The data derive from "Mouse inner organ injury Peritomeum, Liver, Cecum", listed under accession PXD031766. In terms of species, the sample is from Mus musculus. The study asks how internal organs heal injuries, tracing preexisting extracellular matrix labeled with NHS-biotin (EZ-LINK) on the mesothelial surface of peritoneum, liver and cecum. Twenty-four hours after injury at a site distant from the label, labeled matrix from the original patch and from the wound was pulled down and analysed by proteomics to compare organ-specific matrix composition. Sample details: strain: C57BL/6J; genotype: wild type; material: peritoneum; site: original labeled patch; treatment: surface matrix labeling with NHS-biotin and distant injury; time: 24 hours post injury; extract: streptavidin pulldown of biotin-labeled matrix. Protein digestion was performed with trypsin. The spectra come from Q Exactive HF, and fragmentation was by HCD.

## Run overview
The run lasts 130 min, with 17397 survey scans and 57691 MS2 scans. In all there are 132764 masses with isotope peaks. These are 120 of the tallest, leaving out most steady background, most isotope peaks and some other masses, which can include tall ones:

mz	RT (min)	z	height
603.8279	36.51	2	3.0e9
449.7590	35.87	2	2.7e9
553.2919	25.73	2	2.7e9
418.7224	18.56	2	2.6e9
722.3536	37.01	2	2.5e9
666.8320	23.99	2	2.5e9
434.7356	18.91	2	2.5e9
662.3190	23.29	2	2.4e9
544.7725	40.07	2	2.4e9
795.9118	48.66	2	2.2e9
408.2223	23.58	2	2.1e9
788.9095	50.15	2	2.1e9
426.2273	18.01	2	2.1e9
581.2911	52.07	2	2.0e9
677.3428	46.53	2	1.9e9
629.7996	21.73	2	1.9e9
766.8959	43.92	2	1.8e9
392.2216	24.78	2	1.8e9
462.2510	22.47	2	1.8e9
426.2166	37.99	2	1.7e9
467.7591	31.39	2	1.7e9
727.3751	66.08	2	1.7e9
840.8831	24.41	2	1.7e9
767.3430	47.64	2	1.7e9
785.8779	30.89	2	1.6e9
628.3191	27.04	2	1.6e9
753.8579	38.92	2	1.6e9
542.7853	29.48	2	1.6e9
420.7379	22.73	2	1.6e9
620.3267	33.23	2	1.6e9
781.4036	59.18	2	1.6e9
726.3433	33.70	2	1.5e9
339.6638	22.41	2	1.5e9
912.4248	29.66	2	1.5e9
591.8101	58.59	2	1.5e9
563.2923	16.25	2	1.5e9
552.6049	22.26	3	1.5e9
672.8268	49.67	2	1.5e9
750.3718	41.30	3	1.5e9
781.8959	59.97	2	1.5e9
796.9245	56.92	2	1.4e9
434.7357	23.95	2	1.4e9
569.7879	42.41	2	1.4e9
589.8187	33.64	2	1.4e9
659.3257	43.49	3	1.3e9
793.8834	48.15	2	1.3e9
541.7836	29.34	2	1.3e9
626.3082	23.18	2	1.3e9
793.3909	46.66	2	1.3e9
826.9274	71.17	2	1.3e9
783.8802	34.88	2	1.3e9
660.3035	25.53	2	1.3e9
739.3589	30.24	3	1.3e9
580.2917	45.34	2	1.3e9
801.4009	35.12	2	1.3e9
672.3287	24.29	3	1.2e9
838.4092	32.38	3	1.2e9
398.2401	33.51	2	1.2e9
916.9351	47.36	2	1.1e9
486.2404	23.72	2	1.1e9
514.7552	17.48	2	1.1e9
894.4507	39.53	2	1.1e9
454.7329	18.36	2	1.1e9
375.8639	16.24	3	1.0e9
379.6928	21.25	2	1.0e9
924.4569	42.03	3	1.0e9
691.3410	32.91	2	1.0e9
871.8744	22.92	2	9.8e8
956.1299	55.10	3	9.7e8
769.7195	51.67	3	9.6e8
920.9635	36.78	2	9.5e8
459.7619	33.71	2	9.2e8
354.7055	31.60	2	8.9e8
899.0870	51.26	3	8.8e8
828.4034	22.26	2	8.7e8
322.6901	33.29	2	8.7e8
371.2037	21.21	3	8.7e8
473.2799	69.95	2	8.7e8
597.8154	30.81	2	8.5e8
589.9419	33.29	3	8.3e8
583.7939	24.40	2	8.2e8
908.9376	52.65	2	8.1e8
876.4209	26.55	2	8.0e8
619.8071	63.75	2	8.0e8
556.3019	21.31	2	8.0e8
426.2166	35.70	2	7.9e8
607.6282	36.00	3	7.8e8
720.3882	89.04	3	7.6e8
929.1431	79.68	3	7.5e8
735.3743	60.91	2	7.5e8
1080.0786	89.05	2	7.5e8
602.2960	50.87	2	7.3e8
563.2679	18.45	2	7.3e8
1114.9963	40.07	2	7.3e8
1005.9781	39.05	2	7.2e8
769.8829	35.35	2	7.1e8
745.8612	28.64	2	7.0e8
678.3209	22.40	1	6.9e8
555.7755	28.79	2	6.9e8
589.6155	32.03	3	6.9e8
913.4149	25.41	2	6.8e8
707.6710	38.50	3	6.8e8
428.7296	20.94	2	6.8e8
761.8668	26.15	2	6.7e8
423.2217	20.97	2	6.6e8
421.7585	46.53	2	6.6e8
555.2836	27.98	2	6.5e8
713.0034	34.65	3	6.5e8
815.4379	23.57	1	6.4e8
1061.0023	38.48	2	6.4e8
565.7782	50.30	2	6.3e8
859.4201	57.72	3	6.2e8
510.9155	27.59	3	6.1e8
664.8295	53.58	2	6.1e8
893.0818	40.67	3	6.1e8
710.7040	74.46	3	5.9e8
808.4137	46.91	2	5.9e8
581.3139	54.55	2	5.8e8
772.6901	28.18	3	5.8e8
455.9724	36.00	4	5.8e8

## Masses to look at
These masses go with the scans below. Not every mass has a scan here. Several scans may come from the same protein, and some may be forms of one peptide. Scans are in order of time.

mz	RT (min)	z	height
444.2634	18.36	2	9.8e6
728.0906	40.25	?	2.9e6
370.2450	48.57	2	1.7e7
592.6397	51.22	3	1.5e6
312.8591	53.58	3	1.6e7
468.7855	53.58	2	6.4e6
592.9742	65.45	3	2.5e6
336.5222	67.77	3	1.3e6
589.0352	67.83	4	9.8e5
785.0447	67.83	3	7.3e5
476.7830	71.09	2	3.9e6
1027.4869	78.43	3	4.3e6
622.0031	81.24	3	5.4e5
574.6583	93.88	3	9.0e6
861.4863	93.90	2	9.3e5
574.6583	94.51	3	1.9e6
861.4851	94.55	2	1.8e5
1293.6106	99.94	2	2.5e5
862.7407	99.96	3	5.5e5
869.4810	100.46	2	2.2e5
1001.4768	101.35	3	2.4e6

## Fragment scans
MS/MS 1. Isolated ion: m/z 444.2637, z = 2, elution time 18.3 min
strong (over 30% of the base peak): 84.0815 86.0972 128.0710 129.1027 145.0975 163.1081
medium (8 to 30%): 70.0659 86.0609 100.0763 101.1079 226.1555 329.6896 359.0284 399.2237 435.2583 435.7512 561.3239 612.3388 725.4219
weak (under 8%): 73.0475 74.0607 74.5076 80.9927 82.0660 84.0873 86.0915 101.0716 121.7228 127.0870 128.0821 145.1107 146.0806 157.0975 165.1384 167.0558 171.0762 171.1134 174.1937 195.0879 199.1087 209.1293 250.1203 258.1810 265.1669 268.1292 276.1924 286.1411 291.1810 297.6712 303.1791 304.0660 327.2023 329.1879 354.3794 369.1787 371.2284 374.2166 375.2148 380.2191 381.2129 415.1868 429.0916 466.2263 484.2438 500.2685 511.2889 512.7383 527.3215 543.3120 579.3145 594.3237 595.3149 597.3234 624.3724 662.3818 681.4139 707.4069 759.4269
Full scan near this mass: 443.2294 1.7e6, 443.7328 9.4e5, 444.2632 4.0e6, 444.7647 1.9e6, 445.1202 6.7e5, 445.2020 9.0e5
Candidates, best first: no confident match

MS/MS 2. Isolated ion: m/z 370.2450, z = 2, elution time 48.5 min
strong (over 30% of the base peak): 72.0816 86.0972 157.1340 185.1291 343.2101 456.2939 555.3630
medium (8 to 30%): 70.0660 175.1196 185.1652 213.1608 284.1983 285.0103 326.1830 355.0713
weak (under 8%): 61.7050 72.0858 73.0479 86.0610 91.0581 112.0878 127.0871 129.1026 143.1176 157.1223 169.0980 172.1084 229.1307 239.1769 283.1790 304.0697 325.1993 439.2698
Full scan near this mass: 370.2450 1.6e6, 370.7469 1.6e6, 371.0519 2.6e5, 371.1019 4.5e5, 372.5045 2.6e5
Candidates, best first:
1) ALVLPAR, highly likely
From: Collagen, type VI, alpha 3 (Col6a3, J3QQ16)
Explained peaks:
mz,ion
70.0660,imm(P)
72.0816,imm(V)
86.0972,imm(L/I)
112.0878,imm(R-NH3)
157.1340,a2
169.0980,int(PA)
175.1196,y1
185.1291,b2
185.1652,int(LV-CO)
213.1608,int(LV)
229.1307,y2-NH3
284.1983,b3
325.1993,y3-H2O
326.1830,y3-NH3
343.2101,y3
439.2698,y4-NH3
456.2939,y4
555.3630,y5

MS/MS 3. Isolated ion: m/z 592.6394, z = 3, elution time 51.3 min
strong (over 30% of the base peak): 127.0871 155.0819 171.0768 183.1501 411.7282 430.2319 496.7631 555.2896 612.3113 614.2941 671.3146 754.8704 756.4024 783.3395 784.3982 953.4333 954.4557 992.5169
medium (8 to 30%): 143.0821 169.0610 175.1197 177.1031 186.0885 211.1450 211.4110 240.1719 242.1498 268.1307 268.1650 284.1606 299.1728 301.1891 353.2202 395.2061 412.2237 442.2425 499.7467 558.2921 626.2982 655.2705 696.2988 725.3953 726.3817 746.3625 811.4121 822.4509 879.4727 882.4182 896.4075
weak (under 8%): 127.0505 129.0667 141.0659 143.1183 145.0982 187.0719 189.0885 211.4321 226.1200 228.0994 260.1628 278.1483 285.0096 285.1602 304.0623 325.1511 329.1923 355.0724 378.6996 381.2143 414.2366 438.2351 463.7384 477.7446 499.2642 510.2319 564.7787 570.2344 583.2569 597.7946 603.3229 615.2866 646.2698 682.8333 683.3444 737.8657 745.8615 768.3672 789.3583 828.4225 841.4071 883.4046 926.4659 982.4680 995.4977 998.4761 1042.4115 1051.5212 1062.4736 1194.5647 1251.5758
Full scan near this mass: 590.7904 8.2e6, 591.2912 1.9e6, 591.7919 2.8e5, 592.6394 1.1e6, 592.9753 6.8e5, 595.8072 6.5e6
Candidates, best first:
1) GPIGSIGP[+15.9949]KGISGEDGYR, about even
From: Collagen, type VI, alpha 3 (Col6a3, J3QQ16), if the peptide is right
Explained peaks:
mz,ion
127.0871,a2
155.0819,b2
175.1197,y1
240.1719,a3
268.1650,b3
284.1606,int(IGP[+15.9949])
299.1728,int(GP[+15.9949]K)
395.2061,y3
412.2237,b5
510.2319,y4
597.7946,y11^2
626.2982,y12^2
682.8333,y13^2
696.2988,y6
745.8615,y15-H2O^2
746.3625,y15-NH3^2
754.8704,y15^2
783.3395,y7
811.4121,y16^2
896.4075,y8
953.4333,y9
1194.5647,y11
1251.5758,y12

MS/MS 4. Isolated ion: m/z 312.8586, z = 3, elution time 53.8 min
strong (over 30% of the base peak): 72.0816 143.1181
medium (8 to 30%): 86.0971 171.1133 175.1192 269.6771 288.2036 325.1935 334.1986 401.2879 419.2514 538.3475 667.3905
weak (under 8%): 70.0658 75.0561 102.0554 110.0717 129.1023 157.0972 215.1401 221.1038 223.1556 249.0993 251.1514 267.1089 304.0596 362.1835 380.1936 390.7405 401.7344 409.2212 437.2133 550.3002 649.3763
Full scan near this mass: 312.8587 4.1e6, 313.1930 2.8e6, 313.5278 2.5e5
Candidates, best first:
1) VGIEHLLR, almost certain
From: Collagen, type VI, alpha 3 (Col6a3, J3QQ16)
Explained peaks:
mz,ion
72.0816,imm(V)
86.0971,imm(L/I)
102.0554,imm(E)
110.0717,imm(H)
129.1023,a2
143.1181,int(GI-CO)
157.0972,b2
171.1133,int(GI)
175.1192,y1
223.1556,int(HL-CO)
249.0993,int(EH-H2O)
251.1514,int(HL)
267.1089,int(EH)
269.6771,y4^2
288.2036,y2
334.1986,y5^2
362.1835,int(IEH-H2O)
380.1936,int(IEH)
390.7405,y6^2
401.2879,y3
419.2514,y7^2
437.2133,int(GIEH)
538.3475,y4
667.3905,y5

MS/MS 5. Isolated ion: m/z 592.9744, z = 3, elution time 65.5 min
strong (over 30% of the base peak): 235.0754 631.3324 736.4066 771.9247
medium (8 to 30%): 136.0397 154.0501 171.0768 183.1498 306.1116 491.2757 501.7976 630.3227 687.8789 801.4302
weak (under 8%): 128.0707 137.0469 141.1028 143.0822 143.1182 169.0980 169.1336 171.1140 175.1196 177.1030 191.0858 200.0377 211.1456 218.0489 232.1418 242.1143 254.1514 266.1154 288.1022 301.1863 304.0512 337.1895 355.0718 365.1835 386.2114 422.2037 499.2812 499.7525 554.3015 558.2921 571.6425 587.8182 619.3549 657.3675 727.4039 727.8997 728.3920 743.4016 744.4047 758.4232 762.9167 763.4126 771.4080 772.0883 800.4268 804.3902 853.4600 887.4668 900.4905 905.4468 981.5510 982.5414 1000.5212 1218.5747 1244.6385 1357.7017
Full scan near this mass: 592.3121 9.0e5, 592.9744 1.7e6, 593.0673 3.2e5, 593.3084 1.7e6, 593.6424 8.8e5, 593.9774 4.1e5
Candidates, best first:
1) SM[+15.9949]APISGDNIRPFISR, almost certain
From: Collagen alpha-1(IV) chain (Col4a1, P02463)
Explained peaks:
mz,ion
141.1028,int(AP-CO)
169.0980,int(AP)
171.0768,b2-CH4SO
175.1196,y1
183.1498,int(PI-CO)
211.1456,int(PI)
235.0754,b2
242.1143,b3-CH4SO
288.1022,b3-H2O
306.1116,b3
491.2757,y13^3
501.7976,y8^2
571.6425,parent-CH4SO^3
587.8182,y10^2
619.3549,y5
631.3324,y11^2
687.8789,y12^2
727.4039,y13-H2O^2
727.8997,y13-NH3^2
736.4066,y13^2
758.4232,y6-NH3
762.9167,y14-H2O^2
763.4126,y14-NH3^2
771.9247,y14^2
1244.6385,y11-NH3

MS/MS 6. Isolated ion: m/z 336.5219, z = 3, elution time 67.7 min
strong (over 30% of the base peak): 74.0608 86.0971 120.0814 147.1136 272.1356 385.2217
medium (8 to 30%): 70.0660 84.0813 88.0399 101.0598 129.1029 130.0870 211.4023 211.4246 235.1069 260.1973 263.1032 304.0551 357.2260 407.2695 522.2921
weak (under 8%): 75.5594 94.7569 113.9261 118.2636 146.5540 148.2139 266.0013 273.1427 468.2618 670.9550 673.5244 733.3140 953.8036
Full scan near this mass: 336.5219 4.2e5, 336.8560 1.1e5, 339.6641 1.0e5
Candidates, best first:
1) RDLTDFLK, almost certain
From: Collagen, type VI, alpha 3 (Col6a3, J3QQ16)
Explained peaks:
mz,ion
74.0608,y1^2
84.0813,imm(K-NH3)
86.0971,imm(L/I)
88.0399,imm(D)
120.0814,imm(F)
129.1029,y1-H2O
130.0870,y1-NH3
147.1136,y1
235.1069,int(DF-CO)
260.1973,y2
263.1032,int(DF)
272.1356,b2
357.2260,a3
385.2217,b3
407.2695,y3
468.2618,b4-H2O
522.2921,y4

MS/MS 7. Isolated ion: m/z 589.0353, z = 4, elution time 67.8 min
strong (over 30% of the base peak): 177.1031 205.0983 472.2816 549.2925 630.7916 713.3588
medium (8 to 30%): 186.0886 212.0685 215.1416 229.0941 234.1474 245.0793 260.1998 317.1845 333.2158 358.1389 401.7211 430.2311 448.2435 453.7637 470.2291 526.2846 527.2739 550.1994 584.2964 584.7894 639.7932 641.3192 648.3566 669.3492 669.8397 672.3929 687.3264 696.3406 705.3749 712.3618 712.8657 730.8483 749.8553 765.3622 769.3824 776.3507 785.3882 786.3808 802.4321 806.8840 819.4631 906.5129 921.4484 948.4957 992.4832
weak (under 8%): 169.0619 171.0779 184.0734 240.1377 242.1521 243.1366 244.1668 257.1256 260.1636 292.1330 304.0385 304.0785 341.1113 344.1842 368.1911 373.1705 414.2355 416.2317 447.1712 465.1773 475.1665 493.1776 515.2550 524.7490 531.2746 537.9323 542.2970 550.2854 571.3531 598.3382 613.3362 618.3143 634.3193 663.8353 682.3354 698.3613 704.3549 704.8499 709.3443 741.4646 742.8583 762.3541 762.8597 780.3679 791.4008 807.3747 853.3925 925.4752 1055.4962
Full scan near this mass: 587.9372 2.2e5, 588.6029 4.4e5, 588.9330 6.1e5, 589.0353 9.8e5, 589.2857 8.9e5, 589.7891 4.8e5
Candidates, best first:
1) LETLHDAMHETLC[+57.0215]PGVTDVSK, almost certain
From: Collagen, type VI, alpha 3 (Col6a3, J3QQ16)
Explained peaks:
mz,ion
215.1416,a2
234.1474,y2
243.1366,b2
333.2158,y3
344.1842,b3
401.7211,y8^2
430.2311,y4-H2O
448.2435,y4
470.2291,int(PGVTD)
524.7490,b9^2
531.2746,y5-H2O
549.2925,y5
584.7894,parent-NH3^4
630.7916,b11-H2O^2
639.7932,b11^2
648.3566,y6
687.3264,b12-H2O^2
696.3406,b12^2
705.3749,y7
709.3443,b6
776.3507,b13^2
802.4321,y8
853.3925,b15^2

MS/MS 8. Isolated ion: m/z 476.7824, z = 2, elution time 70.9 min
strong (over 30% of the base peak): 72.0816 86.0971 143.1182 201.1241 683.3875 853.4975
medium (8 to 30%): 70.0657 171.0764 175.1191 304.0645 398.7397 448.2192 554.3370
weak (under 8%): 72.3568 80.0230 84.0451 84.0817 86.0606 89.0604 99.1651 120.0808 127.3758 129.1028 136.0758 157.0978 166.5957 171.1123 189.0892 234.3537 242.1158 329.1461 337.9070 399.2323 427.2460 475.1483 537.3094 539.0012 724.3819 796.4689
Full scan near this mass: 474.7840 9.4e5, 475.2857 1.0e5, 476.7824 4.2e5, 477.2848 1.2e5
Against scan 4, the neutral mass is about 16.00 Da heavier. Shared peaks include scan 4's b2 and y1. Shifted by that mass, divided by the ion's charge: that scan's y4 to 554.3370, y5 to 683.3875, y6^2 to 398.7397, y7^2 to 427.2460.
Candidates, best first:
1) VGIEH[+15.9949]LLR, more likely than not
From: Collagen, type VI, alpha 3 (Col6a3, J3QQ16), if the peptide is right
Explained peaks:
mz,ion
72.0816,imm(V)
84.0451,imm(E-H2O)
86.0971,imm(L/I)
129.1028,a2
143.1182,int(GI-CO)
157.0978,b2
171.1123,int(GI)
175.1191,y1
398.7397,y6^2
427.2460,y7^2
537.3094,y4-NH3
554.3370,y4
683.3875,y5
796.4689,y6
853.4975,y7

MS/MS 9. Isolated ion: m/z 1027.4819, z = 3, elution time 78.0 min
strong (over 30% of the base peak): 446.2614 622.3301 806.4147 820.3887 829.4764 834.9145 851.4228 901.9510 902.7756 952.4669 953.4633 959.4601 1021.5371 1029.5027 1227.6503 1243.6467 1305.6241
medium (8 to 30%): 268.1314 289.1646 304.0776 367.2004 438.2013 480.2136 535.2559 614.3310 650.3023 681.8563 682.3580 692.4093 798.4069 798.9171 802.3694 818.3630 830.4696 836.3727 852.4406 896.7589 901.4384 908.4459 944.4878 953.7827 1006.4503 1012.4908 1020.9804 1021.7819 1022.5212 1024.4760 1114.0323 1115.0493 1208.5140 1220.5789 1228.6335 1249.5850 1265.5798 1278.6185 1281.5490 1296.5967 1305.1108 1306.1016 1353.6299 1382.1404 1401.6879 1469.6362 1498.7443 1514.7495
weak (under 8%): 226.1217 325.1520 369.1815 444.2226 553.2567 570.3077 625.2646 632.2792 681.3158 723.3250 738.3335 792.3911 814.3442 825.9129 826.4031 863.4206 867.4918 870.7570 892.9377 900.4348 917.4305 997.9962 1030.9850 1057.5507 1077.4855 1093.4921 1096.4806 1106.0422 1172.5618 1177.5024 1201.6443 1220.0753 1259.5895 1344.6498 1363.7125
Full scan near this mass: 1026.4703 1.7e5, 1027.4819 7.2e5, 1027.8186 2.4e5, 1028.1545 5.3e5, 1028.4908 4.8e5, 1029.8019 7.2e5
Candidates, best first:
1) GFP[+15.9949]GPP[+15.9949]GPDGLP[+15.9949]GSMGPP[+15.9949]GTP[+15.9949]SVDHGFLVTR, about even
2) GFP[+15.9949]GPP[+15.9949]GPDGLPGSM[+15.9949]GPP[+15.9949]GTP[+15.9949]SVDHGFLVTR, less likely
From: Collagen alpha-1(IV) chain (Col4a1, P02463), if the peptide is right
Explained peaks (best match):
mz,ion
553.2567,int(P[+15.9949]GPDGL)
622.3301,y11^2
692.4093,y6
806.4147,y15^2
825.9129,y16-H2O^2
826.4031,y16-NH3^2
829.4764,y7
834.9145,y16^2
836.3727,b9-H2O
900.4348,y17^2
944.4878,y8
1006.4503,b11-H2O
1024.4760,b11
1114.0323,y22^2
1220.0753,y24^2
1220.5789,y24^2+i
1243.6467,y11
1281.5490,b14
1296.5967,y26-NH3^2
1305.1108,y26^2
1344.6498,y27-H2O^2
1353.6299,b28^2
1382.1404,y28^2
1401.6879,y13
1469.6362,b16
1514.7495,y14

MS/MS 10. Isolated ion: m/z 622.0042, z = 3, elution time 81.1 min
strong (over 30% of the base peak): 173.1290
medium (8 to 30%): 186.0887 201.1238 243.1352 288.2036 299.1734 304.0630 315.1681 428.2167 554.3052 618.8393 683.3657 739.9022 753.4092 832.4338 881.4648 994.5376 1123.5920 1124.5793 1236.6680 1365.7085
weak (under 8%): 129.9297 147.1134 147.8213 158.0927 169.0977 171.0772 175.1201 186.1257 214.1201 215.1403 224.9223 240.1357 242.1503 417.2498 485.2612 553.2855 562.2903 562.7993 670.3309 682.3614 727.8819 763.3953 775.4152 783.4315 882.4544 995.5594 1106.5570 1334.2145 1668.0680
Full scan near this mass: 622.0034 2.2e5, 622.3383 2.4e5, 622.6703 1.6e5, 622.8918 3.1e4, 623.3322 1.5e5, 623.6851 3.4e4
Candidates, best first:
1) TVNALEIELQAQHELR, almost certain
From: Keratin, type I cuticular Ha3-I (Krt33a, Q8K0Y2) (or a close relative), a common contaminant
Explained peaks:
mz,ion
158.0927,y1-NH3
173.1290,a2
175.1201,y1
186.0887,int(NA)
186.1257,int(VN-CO)
201.1238,b2
214.1201,int(VN)
215.1403,int(LE-CO)
242.1503,int(LQ)
243.1352,int(LE)
288.2036,y2
299.1734,int(NAL)
315.1681,b3
417.2498,y3
428.2167,int(NALE)
485.2612,int(LEIE)
553.2855,y9-H2O^2
554.3052,y4
562.2903,y9^2
618.8393,y10^2
682.3614,y5
683.3657,y11^2
739.9022,y12^2
753.4092,y6
775.4152,y13^2
832.4338,y14^2
881.4648,y7
994.5376,y8
1106.5570,y9-NH3
1123.5920,y9
1236.6680,y10
1365.7085,y11

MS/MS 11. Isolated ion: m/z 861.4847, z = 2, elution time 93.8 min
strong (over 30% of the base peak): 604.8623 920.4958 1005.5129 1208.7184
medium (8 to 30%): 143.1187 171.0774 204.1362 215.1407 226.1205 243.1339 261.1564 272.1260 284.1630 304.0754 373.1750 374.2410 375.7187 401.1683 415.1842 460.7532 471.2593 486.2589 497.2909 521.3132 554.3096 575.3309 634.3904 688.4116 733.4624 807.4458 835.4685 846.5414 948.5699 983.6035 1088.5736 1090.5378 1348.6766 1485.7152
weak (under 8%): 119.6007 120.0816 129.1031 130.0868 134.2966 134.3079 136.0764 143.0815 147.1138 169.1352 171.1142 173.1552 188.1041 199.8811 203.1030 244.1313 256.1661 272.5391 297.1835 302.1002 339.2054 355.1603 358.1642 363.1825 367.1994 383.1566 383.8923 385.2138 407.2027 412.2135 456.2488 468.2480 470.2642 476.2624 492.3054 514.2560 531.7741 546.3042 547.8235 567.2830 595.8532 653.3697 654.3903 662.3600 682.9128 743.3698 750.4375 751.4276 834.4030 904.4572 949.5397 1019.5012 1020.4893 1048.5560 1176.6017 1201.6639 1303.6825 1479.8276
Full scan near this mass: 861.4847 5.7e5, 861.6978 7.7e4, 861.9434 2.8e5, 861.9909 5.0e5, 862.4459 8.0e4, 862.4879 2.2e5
Candidates, best first:
1) IEDGVPQHLVLFLGGK, almost certain
From: Collagen, type VI, alpha 3 (Col6a3, J3QQ16)
Explained peaks:
mz,ion
120.0816,imm(F)
129.1031,y1-H2O
130.0868,y1-NH3
143.1187,int(LG-CO)
147.1138,y1
171.1142,int(LG)
204.1362,y2
215.1407,a2
226.1205,int(PQ)
243.1339,b2
244.1313,y3-NH3
261.1564,y3
272.1260,int(DGV)
302.1002,int(EDG)
358.1642,b3
374.2410,y4
401.1683,int(EDGV)
415.1842,b4
476.2624,int(PQHL)
486.2589,b9-H2O^2
492.3054,y9^2
514.2560,b5
521.3132,y5
547.8235,y10-NH3^2
575.3309,int(PQHLV)
604.8623,y11^2
634.3904,y6
654.3903,y12^2
682.9128,y13^2
688.4116,int(PQHLVL)
733.4624,y7
846.5414,y8
983.6035,y9
1088.5736,b10
1201.6639,b11
1208.7184,y11
1479.8276,y14

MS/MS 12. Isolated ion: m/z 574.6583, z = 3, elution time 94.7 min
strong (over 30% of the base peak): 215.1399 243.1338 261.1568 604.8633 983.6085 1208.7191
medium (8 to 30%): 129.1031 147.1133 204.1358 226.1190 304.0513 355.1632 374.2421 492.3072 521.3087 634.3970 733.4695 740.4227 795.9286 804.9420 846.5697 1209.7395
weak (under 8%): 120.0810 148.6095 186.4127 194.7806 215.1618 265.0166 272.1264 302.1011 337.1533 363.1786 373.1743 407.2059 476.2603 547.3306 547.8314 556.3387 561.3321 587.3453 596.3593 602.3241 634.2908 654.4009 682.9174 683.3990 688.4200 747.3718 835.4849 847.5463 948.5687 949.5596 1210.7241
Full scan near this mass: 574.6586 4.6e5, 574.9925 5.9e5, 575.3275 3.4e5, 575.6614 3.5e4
The same neutral mass as scan 11, at another charge. Shared peaks include scan 11's y6, y7, y9, y9^2, y11, y11^2, y12^2 and y13^2.
Candidates, best first:
1) IEDGVPQHLVLFLGGK, almost certain
From: Collagen, type VI, alpha 3 (Col6a3, J3QQ16)
Explained peaks:
mz,ion
120.0810,imm(F)
129.1031,y1-H2O
147.1133,y1
204.1358,y2
215.1399,a2
226.1190,int(PQ)
243.1338,b2
261.1568,y3
272.1264,int(DGV)
302.1011,int(EDG)
363.1786,int(PQH)
374.2421,y4
476.2603,int(PQHL)
492.3072,y9^2
521.3087,y5
547.8314,y10-NH3^2
556.3387,y10^2
596.3593,y11-NH3^2
604.8633,y11^2
634.3970,y6
654.4009,y12^2
682.9174,y13^2
688.4200,int(PQHLVL)
733.4695,y7
740.4227,y14^2
795.9286,y15-H2O^2
804.9420,y15^2
983.6085,y9
1208.7191,y11

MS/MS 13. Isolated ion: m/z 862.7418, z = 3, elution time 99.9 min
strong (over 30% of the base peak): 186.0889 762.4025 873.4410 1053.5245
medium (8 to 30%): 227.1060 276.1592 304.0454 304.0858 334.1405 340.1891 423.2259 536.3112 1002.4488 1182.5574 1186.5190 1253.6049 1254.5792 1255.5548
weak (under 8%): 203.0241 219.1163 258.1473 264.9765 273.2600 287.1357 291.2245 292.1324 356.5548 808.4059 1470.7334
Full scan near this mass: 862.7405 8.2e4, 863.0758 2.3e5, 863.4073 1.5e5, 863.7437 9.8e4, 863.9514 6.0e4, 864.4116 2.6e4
Candidates, best first:
1) ANTPSGPVEAFDFAEYQPELFEK, highly likely
From: Collagen, type VI, alpha 3 (Col6a3, J3QQ16)
Explained peaks:
mz,ion
186.0889,b2
258.1473,y2-H2O
276.1592,y2
287.1357,b3
334.1405,int(AFD)
340.1891,int(PEL)
423.2259,y3
536.3112,y4
762.4025,y6
873.4410,y7-NH3
1053.5245,y8
1182.5574,y9
1186.5190,b12
1253.6049,y10

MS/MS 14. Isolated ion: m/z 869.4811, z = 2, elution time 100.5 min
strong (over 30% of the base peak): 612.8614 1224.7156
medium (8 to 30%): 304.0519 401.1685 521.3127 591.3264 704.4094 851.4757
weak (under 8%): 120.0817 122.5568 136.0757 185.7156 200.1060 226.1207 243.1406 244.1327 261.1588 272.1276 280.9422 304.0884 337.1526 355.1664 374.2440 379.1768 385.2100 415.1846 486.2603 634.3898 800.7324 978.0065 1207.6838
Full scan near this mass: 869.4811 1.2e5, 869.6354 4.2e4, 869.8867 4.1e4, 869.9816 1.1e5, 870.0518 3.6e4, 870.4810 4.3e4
Candidates, best first:
1) IEDGVP[+15.9949]QHLVLFLGGK, less likely
2) IEDGVPQH[+15.9949]LVLFLGGK, less likely
From: Collagen, type VI, alpha 3 (Col6a3, J3QQ16), if the peptide is right
Explained peaks (best match):
mz,ion
120.0817,imm(F)
244.1327,y3-NH3
261.1588,y3
272.1276,int(DGV)
374.2440,y4
379.1768,int(P[+15.9949]QH)
401.1685,int(EDGV)
415.1846,b4
521.3127,y5
591.3264,int(P[+15.9949]QHLV)
612.8614,y11^2
634.3898,y6
704.4094,int(P[+15.9949]QHLVL)
1207.6838,y11-NH3
1224.7156,y11

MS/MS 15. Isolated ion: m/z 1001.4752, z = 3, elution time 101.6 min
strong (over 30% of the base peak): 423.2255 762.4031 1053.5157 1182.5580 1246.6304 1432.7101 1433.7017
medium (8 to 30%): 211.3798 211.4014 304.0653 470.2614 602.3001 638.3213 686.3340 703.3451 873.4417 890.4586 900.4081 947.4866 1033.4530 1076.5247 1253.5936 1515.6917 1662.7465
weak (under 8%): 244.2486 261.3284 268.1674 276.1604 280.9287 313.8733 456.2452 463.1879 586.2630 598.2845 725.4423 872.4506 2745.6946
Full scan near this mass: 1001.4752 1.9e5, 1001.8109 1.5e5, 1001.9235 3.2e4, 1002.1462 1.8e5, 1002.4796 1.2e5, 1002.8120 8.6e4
Relative to scan 13, this peptide measures about 416.20 Da heavier. Recurring here: that scan's y2, y3, y6, y8, y9 and y10. Shifted by that mass: that scan's b2 to 602.3001 (b6 here), b3 to 703.3451 (b7 here).
Candidates, best first:
1) VSVMANTPSGPVEAFDFAEYQPELFEK, highly likely
From: Collagen, type VI, alpha 3 (Col6a3, J3QQ16)
Explained peaks:
mz,ion
268.1674,b3-H2O
276.1604,y2
423.2255,y3
602.3001,b6
703.3451,b7
762.4031,y6
872.4506,y7-H2O
873.4417,y7-NH3
890.4586,y7
1053.5157,y8
1182.5580,y9
1253.5936,y10
1515.6917,y12
1662.7465,y13

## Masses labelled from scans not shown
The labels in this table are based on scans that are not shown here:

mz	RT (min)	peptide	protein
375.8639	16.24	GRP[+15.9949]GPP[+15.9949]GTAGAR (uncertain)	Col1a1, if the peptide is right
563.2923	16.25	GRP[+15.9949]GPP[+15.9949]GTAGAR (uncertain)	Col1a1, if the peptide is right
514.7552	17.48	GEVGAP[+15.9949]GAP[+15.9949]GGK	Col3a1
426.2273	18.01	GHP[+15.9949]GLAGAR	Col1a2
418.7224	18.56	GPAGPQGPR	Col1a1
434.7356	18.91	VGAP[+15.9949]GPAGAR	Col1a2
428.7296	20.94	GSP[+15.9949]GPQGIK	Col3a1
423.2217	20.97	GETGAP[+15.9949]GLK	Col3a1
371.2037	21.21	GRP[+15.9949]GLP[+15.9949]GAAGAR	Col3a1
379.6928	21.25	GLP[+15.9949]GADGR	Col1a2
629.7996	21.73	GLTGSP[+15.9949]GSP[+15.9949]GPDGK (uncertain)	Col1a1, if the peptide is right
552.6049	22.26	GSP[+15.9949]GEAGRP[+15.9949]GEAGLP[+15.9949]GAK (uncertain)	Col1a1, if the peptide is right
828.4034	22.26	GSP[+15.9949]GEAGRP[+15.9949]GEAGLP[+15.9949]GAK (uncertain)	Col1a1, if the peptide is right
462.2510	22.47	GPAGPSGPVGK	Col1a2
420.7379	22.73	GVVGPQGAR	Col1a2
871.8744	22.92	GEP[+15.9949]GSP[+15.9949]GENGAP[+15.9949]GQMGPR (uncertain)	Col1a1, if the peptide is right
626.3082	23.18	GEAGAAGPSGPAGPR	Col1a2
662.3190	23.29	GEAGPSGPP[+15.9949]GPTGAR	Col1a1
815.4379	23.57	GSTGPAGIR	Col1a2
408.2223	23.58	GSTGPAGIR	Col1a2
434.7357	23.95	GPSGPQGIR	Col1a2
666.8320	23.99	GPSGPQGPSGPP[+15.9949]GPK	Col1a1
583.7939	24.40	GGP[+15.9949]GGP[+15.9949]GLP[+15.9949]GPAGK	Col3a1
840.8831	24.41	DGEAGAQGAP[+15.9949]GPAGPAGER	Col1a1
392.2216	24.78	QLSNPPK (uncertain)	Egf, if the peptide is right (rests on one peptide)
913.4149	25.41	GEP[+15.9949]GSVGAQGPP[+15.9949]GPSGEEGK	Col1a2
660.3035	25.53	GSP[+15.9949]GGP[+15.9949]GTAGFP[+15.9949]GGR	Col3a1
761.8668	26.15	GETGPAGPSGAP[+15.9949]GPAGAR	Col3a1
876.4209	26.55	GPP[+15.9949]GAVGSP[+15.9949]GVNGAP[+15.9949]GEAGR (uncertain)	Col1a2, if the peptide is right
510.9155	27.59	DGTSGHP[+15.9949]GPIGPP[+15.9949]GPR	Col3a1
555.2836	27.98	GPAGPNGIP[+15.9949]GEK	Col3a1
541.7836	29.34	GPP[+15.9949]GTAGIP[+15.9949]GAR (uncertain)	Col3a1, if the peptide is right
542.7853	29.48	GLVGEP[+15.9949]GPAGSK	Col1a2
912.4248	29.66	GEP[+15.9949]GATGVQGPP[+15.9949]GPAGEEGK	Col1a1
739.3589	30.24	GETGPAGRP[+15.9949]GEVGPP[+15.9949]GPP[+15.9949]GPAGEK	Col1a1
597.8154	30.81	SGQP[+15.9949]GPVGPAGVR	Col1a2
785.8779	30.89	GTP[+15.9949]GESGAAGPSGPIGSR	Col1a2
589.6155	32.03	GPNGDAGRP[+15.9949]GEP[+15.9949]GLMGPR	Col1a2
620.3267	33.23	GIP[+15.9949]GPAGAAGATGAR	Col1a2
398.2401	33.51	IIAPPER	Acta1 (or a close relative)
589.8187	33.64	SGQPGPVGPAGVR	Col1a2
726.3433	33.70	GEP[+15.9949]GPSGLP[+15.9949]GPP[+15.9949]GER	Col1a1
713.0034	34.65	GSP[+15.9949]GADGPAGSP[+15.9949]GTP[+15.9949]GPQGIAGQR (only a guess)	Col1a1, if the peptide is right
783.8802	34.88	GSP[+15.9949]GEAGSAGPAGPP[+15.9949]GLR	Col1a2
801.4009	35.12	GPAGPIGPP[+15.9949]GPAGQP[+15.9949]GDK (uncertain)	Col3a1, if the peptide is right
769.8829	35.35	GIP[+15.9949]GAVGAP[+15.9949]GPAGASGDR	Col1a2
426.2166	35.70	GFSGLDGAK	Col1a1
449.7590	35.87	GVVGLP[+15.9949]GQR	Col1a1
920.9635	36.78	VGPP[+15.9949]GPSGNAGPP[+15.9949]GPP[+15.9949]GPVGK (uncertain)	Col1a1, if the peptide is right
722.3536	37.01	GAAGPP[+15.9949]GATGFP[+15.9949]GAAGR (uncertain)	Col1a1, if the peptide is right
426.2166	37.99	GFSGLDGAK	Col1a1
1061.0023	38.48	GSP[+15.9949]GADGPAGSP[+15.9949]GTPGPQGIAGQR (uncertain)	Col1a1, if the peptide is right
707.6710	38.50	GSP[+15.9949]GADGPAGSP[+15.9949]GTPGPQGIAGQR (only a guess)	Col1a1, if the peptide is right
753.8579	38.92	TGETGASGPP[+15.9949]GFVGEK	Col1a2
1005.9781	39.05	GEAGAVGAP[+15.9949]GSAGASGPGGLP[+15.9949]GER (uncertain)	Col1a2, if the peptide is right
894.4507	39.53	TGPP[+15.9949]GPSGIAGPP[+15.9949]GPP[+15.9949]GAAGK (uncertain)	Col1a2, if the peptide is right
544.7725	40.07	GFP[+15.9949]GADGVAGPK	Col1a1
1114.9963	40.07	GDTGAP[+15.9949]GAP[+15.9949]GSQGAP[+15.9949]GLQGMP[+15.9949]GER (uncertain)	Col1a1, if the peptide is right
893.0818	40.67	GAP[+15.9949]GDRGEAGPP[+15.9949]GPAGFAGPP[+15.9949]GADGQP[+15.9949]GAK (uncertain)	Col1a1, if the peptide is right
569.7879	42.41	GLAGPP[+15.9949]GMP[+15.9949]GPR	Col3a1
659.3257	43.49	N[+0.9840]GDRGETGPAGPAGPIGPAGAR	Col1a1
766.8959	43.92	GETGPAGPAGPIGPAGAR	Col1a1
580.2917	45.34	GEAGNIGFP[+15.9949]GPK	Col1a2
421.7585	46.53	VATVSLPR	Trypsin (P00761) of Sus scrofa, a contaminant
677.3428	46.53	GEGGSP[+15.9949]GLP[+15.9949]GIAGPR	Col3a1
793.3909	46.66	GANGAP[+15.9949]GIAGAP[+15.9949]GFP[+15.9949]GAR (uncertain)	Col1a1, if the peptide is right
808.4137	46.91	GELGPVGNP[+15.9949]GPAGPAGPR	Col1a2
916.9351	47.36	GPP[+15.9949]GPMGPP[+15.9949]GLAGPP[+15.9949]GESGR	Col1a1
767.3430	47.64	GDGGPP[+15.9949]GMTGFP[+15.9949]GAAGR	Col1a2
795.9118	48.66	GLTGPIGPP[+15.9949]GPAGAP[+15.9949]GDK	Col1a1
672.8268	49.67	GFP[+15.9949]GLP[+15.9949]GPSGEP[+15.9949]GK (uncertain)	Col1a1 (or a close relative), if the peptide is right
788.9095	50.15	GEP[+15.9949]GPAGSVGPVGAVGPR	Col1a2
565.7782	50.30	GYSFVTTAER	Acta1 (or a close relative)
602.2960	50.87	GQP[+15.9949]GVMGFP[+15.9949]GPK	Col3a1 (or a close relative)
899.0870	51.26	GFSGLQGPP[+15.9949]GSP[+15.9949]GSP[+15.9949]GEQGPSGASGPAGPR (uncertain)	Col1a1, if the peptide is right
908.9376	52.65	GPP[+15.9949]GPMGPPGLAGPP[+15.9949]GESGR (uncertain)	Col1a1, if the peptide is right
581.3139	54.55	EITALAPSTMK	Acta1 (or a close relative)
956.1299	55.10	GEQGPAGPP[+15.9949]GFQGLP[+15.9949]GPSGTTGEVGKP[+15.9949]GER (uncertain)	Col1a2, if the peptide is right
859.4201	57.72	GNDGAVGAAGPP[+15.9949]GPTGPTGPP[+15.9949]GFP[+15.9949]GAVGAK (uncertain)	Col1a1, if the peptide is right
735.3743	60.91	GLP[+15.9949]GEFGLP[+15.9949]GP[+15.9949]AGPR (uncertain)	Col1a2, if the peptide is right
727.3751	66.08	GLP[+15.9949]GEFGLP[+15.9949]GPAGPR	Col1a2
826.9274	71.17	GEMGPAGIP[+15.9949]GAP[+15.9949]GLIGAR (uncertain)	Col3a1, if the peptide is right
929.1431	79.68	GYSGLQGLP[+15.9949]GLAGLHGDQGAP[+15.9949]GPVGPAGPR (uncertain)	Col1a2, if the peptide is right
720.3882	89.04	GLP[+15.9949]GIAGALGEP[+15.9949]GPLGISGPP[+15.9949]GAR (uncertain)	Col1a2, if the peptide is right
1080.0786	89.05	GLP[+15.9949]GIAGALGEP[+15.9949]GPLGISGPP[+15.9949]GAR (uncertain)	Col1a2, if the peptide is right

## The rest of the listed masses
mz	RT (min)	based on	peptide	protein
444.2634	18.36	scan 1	unassigned	-
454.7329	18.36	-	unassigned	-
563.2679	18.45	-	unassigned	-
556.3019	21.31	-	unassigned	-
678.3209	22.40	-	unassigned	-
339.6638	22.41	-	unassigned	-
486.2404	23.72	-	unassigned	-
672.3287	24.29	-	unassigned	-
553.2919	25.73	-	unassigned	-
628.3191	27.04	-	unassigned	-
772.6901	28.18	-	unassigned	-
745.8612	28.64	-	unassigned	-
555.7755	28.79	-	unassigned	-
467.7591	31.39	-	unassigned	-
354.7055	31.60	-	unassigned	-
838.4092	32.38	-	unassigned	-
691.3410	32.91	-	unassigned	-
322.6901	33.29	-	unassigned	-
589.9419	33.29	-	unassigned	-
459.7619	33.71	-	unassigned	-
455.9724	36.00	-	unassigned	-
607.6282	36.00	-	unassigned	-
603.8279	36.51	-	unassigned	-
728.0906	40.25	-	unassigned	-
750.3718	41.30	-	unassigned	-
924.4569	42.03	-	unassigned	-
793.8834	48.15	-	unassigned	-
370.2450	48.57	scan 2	ALVLPAR	Col6a3
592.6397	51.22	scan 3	GPIGSIGP[+15.9949]KGISGEDGYR (only a guess)	Col6a3, if the peptide is right
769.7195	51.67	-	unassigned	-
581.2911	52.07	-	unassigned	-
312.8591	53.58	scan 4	VGIEHLLR	Col6a3
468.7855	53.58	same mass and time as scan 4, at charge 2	VGIEHLLR	Col6a3
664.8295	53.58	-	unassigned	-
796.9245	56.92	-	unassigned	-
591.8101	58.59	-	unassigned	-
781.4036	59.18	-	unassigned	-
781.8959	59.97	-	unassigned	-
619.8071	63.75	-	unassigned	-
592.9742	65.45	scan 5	SM[+15.9949]APISGDNIRPFISR	Col4a1
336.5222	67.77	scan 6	RDLTDFLK	Col6a3
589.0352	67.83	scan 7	LETLHDAMHETLC[+57.0215]PGVTDVSK	Col6a3
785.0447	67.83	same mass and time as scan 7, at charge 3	LETLHDAMHETLC[+57.0215]PGVTDVSK	Col6a3
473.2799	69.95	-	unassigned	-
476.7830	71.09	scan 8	VGIEH[+15.9949]LLR (uncertain)	Col6a3, if the peptide is right
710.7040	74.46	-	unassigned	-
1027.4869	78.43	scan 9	GFP[+15.9949]GPP[+15.9949]GPDGLP[+15.9949]GSMGPP[+15.9949]GTP[+15.9949]SVDHGFLVTR (uncertain)	Col4a1, if the peptide is right
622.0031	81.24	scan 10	TVNALEIELQAQHELR	Krt33a (or a close relative), a contaminant
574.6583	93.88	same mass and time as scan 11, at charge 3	IEDGVPQHLVLFLGGK	Col6a3
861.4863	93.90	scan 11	IEDGVPQHLVLFLGGK	Col6a3
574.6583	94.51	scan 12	IEDGVPQHLVLFLGGK	Col6a3
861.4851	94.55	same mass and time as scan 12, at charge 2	IEDGVPQHLVLFLGGK	Col6a3
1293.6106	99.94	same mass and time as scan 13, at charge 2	ANTPSGPVEAFDFAEYQPELFEK	Col6a3
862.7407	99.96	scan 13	ANTPSGPVEAFDFAEYQPELFEK	Col6a3
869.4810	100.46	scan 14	IEDGVP[+15.9949]QHLVLFLGGK (only a guess)	Col6a3, if the peptide is right
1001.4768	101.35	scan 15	VSVMANTPSGPVEAFDFAEYQPELFEK	Col6a3

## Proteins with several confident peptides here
- Scans 2, 4, 6, 7, 11, 12, 13 and 15: 7 peptides of Collagen, type VI, alpha 3 (Col6a3, J3QQ16). These scans cover residues 926-941, 1111-1118, 1203-1223, 1277-1303 and 1955-1969 of its 2677 residues. Scans 3, 8 and 14 may belong here too.